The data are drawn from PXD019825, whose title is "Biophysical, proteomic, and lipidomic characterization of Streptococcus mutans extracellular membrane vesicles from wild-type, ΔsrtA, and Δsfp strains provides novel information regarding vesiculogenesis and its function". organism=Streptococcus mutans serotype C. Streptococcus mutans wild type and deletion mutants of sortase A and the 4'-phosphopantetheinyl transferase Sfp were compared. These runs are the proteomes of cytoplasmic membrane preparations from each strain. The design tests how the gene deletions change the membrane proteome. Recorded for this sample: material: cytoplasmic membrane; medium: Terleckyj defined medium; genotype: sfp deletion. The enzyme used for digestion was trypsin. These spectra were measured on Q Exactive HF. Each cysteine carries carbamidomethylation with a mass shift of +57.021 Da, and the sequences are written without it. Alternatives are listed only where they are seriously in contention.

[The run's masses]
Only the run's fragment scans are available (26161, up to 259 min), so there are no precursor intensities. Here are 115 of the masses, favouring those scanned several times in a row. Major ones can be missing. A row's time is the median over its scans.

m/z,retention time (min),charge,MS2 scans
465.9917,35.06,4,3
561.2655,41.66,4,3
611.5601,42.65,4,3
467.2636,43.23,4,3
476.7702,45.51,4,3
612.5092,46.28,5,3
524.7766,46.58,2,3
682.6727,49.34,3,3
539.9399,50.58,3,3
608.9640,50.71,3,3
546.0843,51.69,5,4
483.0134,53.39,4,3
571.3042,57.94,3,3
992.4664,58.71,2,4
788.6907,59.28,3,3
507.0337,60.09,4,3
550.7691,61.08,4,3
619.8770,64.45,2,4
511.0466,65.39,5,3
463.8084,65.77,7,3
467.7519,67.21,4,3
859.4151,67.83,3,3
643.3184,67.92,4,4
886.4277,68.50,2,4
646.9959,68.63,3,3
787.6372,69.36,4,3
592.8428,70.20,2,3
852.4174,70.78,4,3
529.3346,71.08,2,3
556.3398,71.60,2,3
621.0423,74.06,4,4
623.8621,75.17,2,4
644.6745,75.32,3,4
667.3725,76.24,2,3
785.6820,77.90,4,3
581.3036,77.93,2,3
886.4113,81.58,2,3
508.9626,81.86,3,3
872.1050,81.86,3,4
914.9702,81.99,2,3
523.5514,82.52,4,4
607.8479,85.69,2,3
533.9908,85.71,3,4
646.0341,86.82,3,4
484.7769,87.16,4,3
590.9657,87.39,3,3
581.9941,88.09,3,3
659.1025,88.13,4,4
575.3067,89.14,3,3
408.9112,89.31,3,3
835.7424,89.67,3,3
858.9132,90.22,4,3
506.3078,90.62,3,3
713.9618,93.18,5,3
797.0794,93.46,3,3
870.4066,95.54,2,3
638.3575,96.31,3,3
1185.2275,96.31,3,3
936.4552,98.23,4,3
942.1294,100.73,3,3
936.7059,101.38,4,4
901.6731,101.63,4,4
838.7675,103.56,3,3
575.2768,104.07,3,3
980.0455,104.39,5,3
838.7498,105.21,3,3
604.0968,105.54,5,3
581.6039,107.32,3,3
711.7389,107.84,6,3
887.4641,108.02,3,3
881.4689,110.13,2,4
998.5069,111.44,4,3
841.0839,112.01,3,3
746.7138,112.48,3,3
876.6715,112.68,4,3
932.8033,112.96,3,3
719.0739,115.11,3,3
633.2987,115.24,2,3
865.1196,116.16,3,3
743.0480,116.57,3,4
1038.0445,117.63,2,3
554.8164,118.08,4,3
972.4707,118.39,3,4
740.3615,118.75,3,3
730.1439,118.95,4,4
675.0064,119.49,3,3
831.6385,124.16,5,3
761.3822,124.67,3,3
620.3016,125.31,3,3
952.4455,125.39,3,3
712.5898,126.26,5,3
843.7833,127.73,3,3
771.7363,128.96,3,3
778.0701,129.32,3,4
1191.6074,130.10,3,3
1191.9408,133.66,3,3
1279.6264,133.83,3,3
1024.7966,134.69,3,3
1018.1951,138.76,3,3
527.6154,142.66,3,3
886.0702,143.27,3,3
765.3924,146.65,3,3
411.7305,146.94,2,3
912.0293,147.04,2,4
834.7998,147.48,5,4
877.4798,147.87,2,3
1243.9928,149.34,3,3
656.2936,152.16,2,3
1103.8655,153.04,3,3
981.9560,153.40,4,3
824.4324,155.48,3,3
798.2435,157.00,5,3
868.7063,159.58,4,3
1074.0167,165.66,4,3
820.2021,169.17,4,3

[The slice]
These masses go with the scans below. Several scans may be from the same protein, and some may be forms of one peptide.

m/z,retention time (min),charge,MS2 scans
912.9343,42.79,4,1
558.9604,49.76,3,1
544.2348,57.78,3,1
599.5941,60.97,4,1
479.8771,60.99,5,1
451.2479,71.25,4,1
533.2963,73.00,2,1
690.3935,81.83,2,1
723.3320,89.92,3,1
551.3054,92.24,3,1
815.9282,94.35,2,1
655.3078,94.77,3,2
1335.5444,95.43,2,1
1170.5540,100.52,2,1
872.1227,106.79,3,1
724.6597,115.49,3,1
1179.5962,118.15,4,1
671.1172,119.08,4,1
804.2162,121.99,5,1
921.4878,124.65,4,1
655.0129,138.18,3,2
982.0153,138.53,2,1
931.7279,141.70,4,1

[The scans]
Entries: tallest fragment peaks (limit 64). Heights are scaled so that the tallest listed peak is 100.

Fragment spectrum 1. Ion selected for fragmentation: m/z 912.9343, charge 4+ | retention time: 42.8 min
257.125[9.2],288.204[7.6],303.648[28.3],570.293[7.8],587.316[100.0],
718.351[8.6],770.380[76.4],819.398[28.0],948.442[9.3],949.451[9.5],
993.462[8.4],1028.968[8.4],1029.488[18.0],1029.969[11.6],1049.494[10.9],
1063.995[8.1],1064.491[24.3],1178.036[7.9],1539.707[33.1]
ID: QQPVQHQQEVFHSENSVAAVQNNTETMPSQQK
Reliability: uncertain
Fragment annotation: 587.316 is y5 | 819.398 is y7 | 1064.491 is b19-NH3^2+ | 1029.488 is y19-H2O^2+ | 1029.969 is y19-NH3^2+ | 1049.494 is y9 | 949.451 is y8 isotope | 948.442 is y8 | 257.125 is b2 | 718.351 is b6 | 993.462 is b17-NH3^2+ | 1028.968 is b18-NH3^2+ | 1063.995 is b19-H2O^2+ | 1178.036 is b21-NH3^2+ | 570.293 is y5-NH3

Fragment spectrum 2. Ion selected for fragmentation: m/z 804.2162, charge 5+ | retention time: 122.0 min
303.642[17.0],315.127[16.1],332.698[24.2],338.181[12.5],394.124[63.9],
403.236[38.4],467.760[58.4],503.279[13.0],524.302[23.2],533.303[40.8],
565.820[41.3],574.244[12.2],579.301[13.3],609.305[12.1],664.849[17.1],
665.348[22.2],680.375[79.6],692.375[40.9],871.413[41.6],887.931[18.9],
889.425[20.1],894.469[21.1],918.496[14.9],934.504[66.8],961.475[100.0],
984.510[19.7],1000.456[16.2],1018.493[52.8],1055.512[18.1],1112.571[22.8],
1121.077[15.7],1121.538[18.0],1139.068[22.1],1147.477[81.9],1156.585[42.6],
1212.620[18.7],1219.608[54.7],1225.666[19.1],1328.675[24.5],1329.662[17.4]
ID: HRDGLILELTMAENLALQTYYKDPLSHNGVLNYSK
Reliability: uncertain
Fragment annotation: 934.504 is b8 | 467.760 is b8^2+ | 565.820 is b10-H2O^2+ | 692.375 is b6 | 403.236 is b7^2+ | 1328.675 is y12 | 524.302 is b9^2+ | 665.348 is y12^2+ isotope | 894.469 is y8 | 1212.620 is y21^2+ | 1055.512 is y18-NH3^2+ | 664.849 is y12^2+ | 315.127 is int(AEN) | 579.301 is b5 | 338.181 is b6-NH3^2+

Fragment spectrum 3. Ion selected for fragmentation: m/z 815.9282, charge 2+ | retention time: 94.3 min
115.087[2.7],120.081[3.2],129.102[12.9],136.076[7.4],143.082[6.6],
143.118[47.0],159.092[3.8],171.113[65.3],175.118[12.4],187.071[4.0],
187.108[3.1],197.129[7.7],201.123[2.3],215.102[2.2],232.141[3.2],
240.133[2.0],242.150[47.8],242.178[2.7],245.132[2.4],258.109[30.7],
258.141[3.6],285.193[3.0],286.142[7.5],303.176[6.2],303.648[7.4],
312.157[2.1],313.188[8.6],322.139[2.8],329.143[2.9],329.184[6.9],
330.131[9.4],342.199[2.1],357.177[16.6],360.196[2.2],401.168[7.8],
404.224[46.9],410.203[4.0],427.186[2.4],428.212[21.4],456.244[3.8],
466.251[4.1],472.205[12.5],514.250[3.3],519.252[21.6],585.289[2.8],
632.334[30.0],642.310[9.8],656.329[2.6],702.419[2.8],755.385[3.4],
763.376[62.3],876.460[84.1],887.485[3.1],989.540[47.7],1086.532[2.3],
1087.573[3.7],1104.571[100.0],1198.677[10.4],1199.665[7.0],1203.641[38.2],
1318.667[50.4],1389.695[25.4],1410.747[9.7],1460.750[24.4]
ID: AVAADVDILMIDTAGR
Reliability: secure
Fragment annotation: 1104.571 is y10 | 876.460 is y8 | 171.113 is b2 | 763.376 is y7 | 1318.667 is y12 | 242.150 is b3 | 989.540 is y9 | 143.118 is a2 | 404.224 is y4 | 1203.641 is y11 | 258.109 is int(AAD) | 632.334 is y6 | 1389.695 is y13 | 1460.750 is y14 | 519.252 is y5 | 428.212 is b5 | 357.177 is int(VAAD) | 175.118 is y1 | 642.310 is b7 | 330.131 is int(DVD) | 313.188 is b4 | 401.168 is int(ADVD) | 286.142 is int(ADV) | 143.082 is int(AA) | 303.176 is y3 | 410.203 is b5-H2O | 187.071 is int(AD) | 755.385 is b8 | 232.141 is y2 | 187.108 is int(DV-CO) | 285.193 is a4 | 115.087 is int(AA-CO) | 245.132 is int(LM) | 215.102 is int(DV) | 342.199 is int(DIL)

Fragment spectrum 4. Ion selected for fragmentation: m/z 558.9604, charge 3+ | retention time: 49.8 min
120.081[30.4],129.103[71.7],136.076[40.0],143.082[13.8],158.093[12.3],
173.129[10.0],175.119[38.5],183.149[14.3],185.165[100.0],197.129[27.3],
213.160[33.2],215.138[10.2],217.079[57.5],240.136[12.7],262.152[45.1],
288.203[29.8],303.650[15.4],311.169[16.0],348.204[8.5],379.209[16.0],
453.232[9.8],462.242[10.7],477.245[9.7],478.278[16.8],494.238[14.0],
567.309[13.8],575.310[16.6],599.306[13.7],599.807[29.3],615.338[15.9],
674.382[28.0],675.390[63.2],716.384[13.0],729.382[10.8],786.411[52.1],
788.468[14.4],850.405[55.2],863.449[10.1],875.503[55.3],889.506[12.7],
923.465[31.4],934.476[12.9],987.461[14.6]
ID: KQELNQAFTHVFGR
Reliability: secure
Fragment annotation: 175.119 is y1 | 120.081 is F immonium | 478.278 is y4 | 379.209 is y3 | 615.338 is y5 | 599.306 is b10^2+ | 716.384 is y6 | 240.136 is b2-NH3 | 158.093 is y1-NH3 | 863.449 is y7

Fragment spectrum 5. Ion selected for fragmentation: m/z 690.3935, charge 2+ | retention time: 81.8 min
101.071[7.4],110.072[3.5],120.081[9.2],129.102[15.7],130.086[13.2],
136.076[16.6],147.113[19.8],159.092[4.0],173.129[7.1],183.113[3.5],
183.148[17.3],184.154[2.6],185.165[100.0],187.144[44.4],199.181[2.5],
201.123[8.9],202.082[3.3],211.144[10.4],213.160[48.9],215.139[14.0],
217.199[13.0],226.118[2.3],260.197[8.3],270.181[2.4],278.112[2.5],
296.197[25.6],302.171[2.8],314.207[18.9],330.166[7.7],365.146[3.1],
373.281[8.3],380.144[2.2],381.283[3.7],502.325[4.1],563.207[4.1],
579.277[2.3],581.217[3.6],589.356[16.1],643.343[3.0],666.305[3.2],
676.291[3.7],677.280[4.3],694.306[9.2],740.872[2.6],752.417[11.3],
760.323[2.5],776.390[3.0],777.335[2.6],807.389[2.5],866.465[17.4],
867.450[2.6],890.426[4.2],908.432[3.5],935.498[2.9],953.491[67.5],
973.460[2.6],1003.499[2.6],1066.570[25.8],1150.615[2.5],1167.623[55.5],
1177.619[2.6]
ID: LVTLSNYSELIK
Reliability: secure
Fragment annotation: 185.165 is a2 | 953.491 is y8 | 1167.623 is y10 | 213.160 is b2 | 187.144 is int(TL-CO) | 1066.570 is y9 | 296.197 is b3-H2O | 147.113 is y1 | 314.207 is b3 | 866.465 is y7 | 136.076 is Y immonium | 589.356 is y5 | 129.102 is y1-H2O | 215.139 is int(TL) | 130.086 is y1-NH3 | 752.417 is y6 | 201.123 is int(VT) | 260.197 is y2 | 373.281 is y3 | 330.166 is int(SEL) | 173.129 is int(VT-CO) | 502.325 is y4 | 183.113 is int(VT-H2O) | 202.082 is int(SN) | 365.146 is int(SNY) | 302.171 is int(TLS) | 278.112 is int(NY) | 380.144 is int(YSE)

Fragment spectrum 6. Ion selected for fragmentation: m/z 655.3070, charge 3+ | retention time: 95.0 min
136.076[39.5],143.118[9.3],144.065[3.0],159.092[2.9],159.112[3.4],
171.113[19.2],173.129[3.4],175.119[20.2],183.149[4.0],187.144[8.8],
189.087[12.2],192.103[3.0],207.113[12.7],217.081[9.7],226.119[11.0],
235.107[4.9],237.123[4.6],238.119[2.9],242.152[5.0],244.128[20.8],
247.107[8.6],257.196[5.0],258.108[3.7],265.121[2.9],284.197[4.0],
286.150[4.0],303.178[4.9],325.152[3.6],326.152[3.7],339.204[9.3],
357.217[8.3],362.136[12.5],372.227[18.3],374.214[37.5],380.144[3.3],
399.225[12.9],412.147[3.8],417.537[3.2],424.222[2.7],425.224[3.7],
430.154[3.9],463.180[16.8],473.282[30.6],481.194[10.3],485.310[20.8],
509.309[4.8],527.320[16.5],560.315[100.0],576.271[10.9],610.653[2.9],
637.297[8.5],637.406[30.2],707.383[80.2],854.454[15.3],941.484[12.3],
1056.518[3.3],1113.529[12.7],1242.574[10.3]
ID: DTYTLQEGDSFFSVAQR
Reliability: secure
Fragment annotation: 560.315 is y5 | 707.383 is y6 | 136.076 is Y immonium | 374.214 is y3 | 473.282 is y4 | 175.119 is y1 | 171.113 is int(VA) | 463.180 is b4-H2O | 854.454 is y7 | 1113.529 is y10 | 207.113 is int(SF-CO) | 362.136 is b3-H2O | 941.484 is y8 | 189.087 is a2 | 576.271 is b5-H2O | 1242.574 is y11 | 481.194 is b4 | 217.081 is b2 | 143.118 is int(VA-CO) | 242.152 is int(LQ) | 235.107 is int(SF) | 303.178 is y2 | 286.150 is y2-NH3 | 430.154 is int(QEGD) | 258.108 is int(QE) | 1056.518 is y9 | 380.144 is b3

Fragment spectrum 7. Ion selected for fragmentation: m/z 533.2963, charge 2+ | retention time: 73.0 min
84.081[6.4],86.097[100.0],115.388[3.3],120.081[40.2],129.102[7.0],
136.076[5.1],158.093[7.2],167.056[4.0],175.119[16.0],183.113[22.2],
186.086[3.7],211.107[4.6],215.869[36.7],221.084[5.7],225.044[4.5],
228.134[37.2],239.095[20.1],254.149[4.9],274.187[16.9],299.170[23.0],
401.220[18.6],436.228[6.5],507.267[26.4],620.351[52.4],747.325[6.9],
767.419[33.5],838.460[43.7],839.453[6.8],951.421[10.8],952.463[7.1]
ID: LNAFLANFR
Reliability: secure
Fragment annotation: 86.097 is L/I immonium | 620.351 is y5 | 838.460 is y7 | 120.081 is F immonium | 228.134 is b2 | 767.419 is y6 | 507.267 is y4 | 299.170 is b3 | 175.119 is y1 | 158.093 is y1-NH3 | 436.228 is y3 | 211.107 is b2-NH3 | 186.086 is int(NA)

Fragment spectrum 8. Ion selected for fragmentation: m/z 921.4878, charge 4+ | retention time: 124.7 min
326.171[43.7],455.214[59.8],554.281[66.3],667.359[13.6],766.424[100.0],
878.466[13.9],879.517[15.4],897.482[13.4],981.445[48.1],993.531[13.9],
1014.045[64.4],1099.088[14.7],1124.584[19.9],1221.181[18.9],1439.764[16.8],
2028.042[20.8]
ID: EAFPEVEVIAGTATAGIPHGAIIADKMNLPFAYIR
Reliability: uncertain
Fragment annotation: 766.424 is y6 | 554.281 is y9-NH3^2+ | 1014.045 is y18^2+ | 455.214 is int(PEVE) | 326.171 is int(PEV) | 1124.584 is y9 | 879.517 is y7 | 1099.088 is y20^2+ | 897.482 is b27^3+

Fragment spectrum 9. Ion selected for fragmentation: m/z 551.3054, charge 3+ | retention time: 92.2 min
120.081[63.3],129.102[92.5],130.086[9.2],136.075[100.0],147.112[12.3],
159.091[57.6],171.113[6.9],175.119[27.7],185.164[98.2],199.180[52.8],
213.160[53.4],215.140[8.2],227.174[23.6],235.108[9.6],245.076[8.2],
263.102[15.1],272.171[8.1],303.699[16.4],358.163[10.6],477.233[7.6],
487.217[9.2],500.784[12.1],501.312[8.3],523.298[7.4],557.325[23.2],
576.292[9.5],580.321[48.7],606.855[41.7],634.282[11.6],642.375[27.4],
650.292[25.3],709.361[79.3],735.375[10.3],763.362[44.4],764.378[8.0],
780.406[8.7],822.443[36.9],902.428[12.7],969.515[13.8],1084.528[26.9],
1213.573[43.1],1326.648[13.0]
ID: VLILEDFIEGGKYR
Reliability: secure
Fragment annotation: 136.075 is Y immonium | 185.164 is a2 | 709.361 is y6 | 120.081 is F immonium | 213.160 is b2 | 199.180 is int(LI-CO) | 580.321 is y5 | 1213.573 is y10 | 822.443 is y7 | 175.119 is y1 | 1084.528 is y9 | 227.174 is int(LI) | 263.102 is int(DF) | 969.515 is y8 | 1326.648 is y11 | 358.163 is int(LED) | 235.108 is int(DF-CO) | 245.076 is int(ED) | 523.298 is y4

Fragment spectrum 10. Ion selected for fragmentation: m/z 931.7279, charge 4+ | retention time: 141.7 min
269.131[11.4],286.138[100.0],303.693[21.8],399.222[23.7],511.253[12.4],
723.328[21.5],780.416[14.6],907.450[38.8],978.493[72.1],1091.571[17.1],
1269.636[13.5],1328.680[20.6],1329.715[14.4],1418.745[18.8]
ID: DGLILELTMAENLALQTYYKDPLSHNGVLNYSK
Reliability: uncertain
Fragment annotation: 286.138 is b3 | 399.222 is b4 | 1328.680 is y12 | 780.416 is y7 | 1269.636 is y22^2+ | 511.253 is y4

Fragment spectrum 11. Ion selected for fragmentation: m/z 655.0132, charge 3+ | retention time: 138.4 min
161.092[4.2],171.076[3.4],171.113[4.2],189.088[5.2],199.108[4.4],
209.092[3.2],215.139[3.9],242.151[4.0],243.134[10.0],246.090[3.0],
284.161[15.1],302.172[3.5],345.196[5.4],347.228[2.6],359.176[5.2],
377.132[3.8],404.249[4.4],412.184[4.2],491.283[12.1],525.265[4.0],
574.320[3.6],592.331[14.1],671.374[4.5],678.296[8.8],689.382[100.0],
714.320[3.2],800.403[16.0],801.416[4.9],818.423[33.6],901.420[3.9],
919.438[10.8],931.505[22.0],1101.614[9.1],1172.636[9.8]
ID: STLMNMLAGLLEPTSGSIK
Reliability: secure
Fragment annotation: 689.382 is y7 | 818.423 is y8 | 931.505 is y9 | 800.403 is y8-H2O | 284.161 is b3-H2O | 592.331 is y6 | 491.283 is y5 | 919.438 is b9 | 243.134 is int(LE) | 1172.636 is y12 | 1101.614 is y11 | 678.296 is b6 | 345.196 is y7^2+ | 359.176 is int(LMN) | 189.088 is b2 | 671.374 is y7-H2O | 404.249 is y4 | 199.108 is int(PT) | 171.113 is int(GL) | 161.092 is a2 | 242.151 is int(LAG) | 215.139 is int(TL) | 901.420 is b9-H2O | 377.132 is int(MNM) | 574.320 is y6-H2O | 302.172 is b3 | 171.076 is b2-H2O | 246.090 is int(MN) | 347.228 is y3

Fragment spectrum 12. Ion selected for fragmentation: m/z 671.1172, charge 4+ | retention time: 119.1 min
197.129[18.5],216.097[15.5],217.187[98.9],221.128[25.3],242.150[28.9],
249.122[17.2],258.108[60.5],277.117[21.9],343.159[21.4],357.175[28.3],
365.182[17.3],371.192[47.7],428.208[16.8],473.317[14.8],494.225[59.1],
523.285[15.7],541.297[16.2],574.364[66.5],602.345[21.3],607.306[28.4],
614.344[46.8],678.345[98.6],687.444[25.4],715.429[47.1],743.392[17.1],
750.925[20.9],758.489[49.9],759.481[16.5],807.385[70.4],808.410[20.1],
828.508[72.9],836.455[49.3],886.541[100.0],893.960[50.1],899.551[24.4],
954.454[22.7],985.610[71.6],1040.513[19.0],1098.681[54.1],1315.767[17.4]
ID: AGEIIGIAGIDGNGQ(+0.98)SELVQAITGLRK
Reliability: uncertain
Not ruled out: AGEIIGIAGIDGN(+0.98)GQSELVQAITGLRK, uncertain
Fragment annotation (top candidate): 886.541 is y8 | 985.610 is y9 | 574.364 is y5 | 258.108 is b3 | 1098.681 is y10 | 893.960 is y17^2+ | 758.489 is y7 | 836.455 is y16^2+ | 371.192 is b4 | 242.150 is int(GIA) | 357.175 is int(AGID) | 687.444 is y6 | 343.159 is int(GIDG) | 750.925 is y14^2+ | 541.297 is b6 | 523.285 is b6-H2O | 473.317 is y4

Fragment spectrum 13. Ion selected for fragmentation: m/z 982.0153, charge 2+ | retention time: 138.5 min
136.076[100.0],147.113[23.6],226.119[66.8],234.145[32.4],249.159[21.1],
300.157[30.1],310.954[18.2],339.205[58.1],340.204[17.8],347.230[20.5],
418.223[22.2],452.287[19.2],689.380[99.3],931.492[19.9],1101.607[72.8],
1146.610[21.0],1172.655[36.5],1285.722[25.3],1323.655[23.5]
The same neutral mass as scan 11, at another charge and at about the same time. Shared peaks include scan 11's y3, y7, y9, y11 and y12.
ID: STLMNMLAGLLEPTSGSIK
Reliability: probable
Fragment annotation: 689.380 is y7 | 1101.607 is y11 | 1172.655 is y12 | 1285.722 is y13 | 147.113 is y1 | 347.230 is y3 | 931.492 is y9

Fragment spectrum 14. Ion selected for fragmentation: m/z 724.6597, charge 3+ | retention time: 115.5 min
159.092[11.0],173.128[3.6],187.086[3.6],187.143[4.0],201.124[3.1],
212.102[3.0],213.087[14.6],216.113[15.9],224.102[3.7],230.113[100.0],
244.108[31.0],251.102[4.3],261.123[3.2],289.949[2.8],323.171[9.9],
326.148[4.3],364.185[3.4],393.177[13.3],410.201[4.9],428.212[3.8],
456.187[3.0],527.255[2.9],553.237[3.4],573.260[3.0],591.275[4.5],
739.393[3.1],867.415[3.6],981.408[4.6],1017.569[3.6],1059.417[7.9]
ID: GWFDPNNSGTPGSVSYIYPN
Reliability: uncertain
Fragment annotation: 230.113 is y2 | 244.108 is b2 | 216.113 is a2 | 213.087 is y2-NH3 | 393.177 is y3 | 159.092 is W immonium | 1059.417 is b10-NH3 | 591.275 is int(PGSVSY) | 251.102 is int(SY) | 326.148 is int(PNN) | 428.212 is int(PGSVS) | 364.185 is int(SYI) | 261.123 is int(YP) | 212.102 is y2-H2O

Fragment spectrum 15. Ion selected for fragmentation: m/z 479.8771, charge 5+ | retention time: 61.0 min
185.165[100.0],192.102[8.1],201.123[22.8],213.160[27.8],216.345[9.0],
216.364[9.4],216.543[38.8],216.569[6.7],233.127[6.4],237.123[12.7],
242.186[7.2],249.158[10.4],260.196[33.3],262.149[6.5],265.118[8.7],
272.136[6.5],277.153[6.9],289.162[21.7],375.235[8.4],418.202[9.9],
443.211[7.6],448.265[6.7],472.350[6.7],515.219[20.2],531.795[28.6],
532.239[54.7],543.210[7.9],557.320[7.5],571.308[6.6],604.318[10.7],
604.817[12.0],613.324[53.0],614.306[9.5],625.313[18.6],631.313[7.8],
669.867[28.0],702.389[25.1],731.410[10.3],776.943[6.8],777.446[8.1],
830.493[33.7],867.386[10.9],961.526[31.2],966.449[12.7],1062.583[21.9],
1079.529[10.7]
ID: TPTKPKETILSIKDLVVNENR
Reliability: probable
Fragment annotation: 532.239 is y4 | 289.162 is y2 | 515.219 is y4-NH3 | 418.202 is y3 | 777.446 is b14^2+ isotope | 631.313 is y5 | 776.943 is b14^2+ | 272.136 is y2-NH3
Probable second peptide in the scan: VLYTMKDDLVLK, 3+, precursor 479.94. Ions: 213.160 is b2 | 260.196 is y2 | 830.493 is y7 | 961.526 is y8 | 966.449 is b8 | 1062.583 is y9

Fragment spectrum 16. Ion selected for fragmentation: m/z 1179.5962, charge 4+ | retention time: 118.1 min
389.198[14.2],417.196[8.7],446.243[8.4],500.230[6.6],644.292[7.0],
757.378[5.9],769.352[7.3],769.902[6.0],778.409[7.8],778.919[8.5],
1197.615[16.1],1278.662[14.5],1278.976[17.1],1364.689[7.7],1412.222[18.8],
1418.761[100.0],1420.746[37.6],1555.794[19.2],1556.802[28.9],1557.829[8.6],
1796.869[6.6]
ID: unidentified

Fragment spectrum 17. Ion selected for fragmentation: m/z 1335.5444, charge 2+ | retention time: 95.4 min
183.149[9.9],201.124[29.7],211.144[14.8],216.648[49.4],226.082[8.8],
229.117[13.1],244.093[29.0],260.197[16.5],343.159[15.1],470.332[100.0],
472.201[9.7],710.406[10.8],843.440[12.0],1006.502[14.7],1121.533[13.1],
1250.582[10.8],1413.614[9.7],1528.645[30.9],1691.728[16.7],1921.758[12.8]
ID: DLNENYDDYDYEDYDEEPIIK
Reliability: secure
Fragment annotation: 470.332 is y4 | 1528.645 is y12 | 201.124 is a2 | 244.093 is int(NE) | 1691.728 is y13 | 260.197 is y2 | 343.159 is b3 | 211.144 is int(PI) | 1006.502 is y8 | 229.117 is b2 | 1121.533 is y9 | 1921.758 is y15 | 843.440 is y7 | 710.406 is y6-H2O | 1250.582 is y10 | 183.149 is int(PI-CO) | 472.201 is b4 | 226.082 is int(NE-H2O)

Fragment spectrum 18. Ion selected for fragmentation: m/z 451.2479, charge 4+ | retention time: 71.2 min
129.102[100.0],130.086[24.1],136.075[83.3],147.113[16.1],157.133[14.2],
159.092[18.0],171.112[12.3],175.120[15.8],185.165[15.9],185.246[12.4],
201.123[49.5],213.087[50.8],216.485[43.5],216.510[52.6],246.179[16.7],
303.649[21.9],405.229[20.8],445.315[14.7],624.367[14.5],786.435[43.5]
ID: unassigned

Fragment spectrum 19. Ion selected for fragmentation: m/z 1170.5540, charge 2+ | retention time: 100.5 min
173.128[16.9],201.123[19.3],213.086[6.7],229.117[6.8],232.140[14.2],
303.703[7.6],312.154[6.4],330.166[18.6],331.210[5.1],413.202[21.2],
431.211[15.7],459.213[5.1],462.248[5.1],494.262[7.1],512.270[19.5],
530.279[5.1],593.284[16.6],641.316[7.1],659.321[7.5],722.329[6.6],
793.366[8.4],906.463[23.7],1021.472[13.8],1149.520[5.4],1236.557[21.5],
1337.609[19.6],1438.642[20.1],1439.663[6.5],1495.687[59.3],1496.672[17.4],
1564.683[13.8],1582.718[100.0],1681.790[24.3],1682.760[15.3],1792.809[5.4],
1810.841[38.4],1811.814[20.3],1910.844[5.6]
ID: SIETVEVSGTTSQDLAEMMVGR
Reliability: secure
Fragment annotation: 1582.718 is y15 | 1495.687 is y14 | 1810.841 is y17 | 1681.790 is y16 | 906.463 is y8 | 1236.557 is y11 | 413.202 is b4-H2O | 1438.642 is y13 | 1337.609 is y12 | 512.270 is b5-H2O | 201.123 is b2 | 330.166 is b3 | 173.128 is a2 | 593.284 is y5 | 431.211 is b4 | 232.140 is y2 | 1564.683 is y15-H2O | 1021.472 is y9 | 793.366 is y7 | 659.321 is b6 | 641.316 is b6-H2O | 229.117 is int(VE) | 722.329 is y6 | 312.154 is b3-H2O | 1149.520 is y10 | 1792.809 is y17-H2O | 462.248 is y4 | 331.210 is y3 | 530.279 is b5

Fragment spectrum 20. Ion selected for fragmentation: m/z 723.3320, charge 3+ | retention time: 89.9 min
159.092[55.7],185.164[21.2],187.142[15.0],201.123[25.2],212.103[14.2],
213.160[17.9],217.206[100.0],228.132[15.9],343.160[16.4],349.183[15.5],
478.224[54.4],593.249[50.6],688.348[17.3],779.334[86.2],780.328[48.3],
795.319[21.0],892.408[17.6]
ID: unassigned

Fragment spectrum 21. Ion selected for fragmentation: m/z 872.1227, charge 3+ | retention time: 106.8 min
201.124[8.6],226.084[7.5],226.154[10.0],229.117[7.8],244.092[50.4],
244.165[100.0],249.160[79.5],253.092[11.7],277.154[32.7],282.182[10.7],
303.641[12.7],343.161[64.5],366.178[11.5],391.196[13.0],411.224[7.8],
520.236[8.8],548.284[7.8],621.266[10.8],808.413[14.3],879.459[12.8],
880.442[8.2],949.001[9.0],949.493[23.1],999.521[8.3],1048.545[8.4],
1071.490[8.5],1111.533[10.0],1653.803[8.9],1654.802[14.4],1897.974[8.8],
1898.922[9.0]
ID: unknown

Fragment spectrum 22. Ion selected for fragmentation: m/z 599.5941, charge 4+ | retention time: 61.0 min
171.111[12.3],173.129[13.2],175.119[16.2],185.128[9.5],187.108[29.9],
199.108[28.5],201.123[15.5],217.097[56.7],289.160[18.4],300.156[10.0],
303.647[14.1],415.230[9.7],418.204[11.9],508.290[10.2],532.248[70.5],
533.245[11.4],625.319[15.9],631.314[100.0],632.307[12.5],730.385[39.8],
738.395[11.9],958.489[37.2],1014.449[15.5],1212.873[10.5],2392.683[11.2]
The same neutral mass as scan 15, in a different charge state and at about the same time. The peaks in common include scan 15's y2, y3, y4 and y5.
ID: TPTKPKETILSIKDLVVNENR
Reliability: probable
Fragment annotation: 631.314 is y5 | 532.248 is y4 | 730.385 is y6 | 958.489 is y8 | 199.108 is b2 | 289.160 is y2 | 175.119 is y1 | 201.123 is int(LS) | 173.129 is int(LS-CO) | 171.111 is a2 | 418.204 is y3 | 300.156 is b3

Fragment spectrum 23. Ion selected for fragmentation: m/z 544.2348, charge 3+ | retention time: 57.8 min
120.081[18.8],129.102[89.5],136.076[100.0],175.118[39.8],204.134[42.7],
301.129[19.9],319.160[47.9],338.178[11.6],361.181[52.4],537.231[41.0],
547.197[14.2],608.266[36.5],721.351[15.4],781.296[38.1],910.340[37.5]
ID: YHMDAYELASMN(+0.98)GK
Reliability: secure
Fragment annotation: 136.076 is Y immonium | 129.102 is y1-H2O | 361.181 is y7^2+ | 319.160 is y3 | 204.134 is y2 | 537.231 is y5 | 781.296 is b6 | 910.340 is b7 | 608.266 is y6 | 301.129 is b2 | 721.351 is y7 | 547.197 is b4

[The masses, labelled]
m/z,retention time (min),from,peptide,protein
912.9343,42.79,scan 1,QQPVQHQQEVFHSENSVAAVQNNTETMPSQQK (uncertain),"ftsY, if the peptide is right"
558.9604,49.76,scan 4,KQELNQAFTHVFGR,galK
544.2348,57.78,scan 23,YHMDAYELASMN(+0.98)GK,SMU_367
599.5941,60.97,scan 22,TPTKPKETILSIKDLVVNENR,a variant or close relative of ABC transporter ATP-binding protein (A0AAX1K4I4)
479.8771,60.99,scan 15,TPTKPKETILSIKDLVVNENR,a variant or close relative of ABC transporter ATP-binding protein (A0AAX1K4I4)
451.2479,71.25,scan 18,not assigned,-
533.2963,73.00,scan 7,LNAFLANFR,ftsY
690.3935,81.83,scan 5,LVTLSNYSELIK,pyrE
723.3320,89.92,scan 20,not assigned,-
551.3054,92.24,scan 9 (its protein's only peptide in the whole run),VLILEDFIEGGKYR,CapA family protein (A0AAX1K4B7) (rests on one peptide)
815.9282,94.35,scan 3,AVAADVDILMIDTAGR,ftsY
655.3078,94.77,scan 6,DTYTLQEGDSFFSVAQR,SMU_367
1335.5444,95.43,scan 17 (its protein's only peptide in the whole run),DLNENYDDYDYEDYDEEPIIK,macP (rests on one peptide)
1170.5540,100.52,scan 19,SIETVEVSGTTSQDLAEMMVGR,ABC transporter ATP-binding protein (A0AAX1K4I4)
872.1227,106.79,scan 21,not assigned,-
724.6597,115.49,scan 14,GWFDPNNSGTPGSVSYIYPN (uncertain),"SMU_367, if the peptide is right"
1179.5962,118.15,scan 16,not assigned,-
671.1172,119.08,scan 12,AGEIIGIAGIDGNGQ(+0.98)SELVQAITGLRK (site uncertain),ABC transporter ATP-binding protein (A0AAX1K4I4)
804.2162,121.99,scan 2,HRDGLILELTMAENLALQTYYKDPLSHNGVLNYSK (uncertain),"ABC transporter ATP-binding protein (A0AAX1K4I4), if the peptide is right"
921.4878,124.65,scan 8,EAFPEVEVIAGTATAGIPHGAIIADKMNLPFAYIR (uncertain),"pyrE, if the peptide is right"
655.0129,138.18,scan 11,STLMNMLAGLLEPTSGSIK,ABC transporter ATP-binding protein (A0AAX1K4I4)
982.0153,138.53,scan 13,STLMNMLAGLLEPTSGSIK,ABC transporter ATP-binding protein (A0AAX1K4I4)
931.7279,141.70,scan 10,DGLILELTMAENLALQTYYKDPLSHNGVLNYSK (uncertain),"ABC transporter ATP-binding protein (A0AAX1K4I4), if the peptide is right"

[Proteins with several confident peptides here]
- Scans 3 and 7: 2 peptides of Signal recognition particle receptor FtsY (ftsY, Q8CWX8). These scans cover residues 212-220 and 372-387 of its 498 residues. Scan 1 may belong here too.
- Scans 6 and 23: 2 peptides of Putative hydrolase SMU_367 (SMU_367, Q8DVU8). These scans cover residues 30-60 of its 211 residues. Scan 14 may belong here too.
- Scans 11, 12, 13, 15, 19 and 22: 4 peptides of ABC transporter ATP-binding protein (IGS65_002670, A0AAX1K4I4) or of its close relatives. Scans 2 and 10 may belong here too.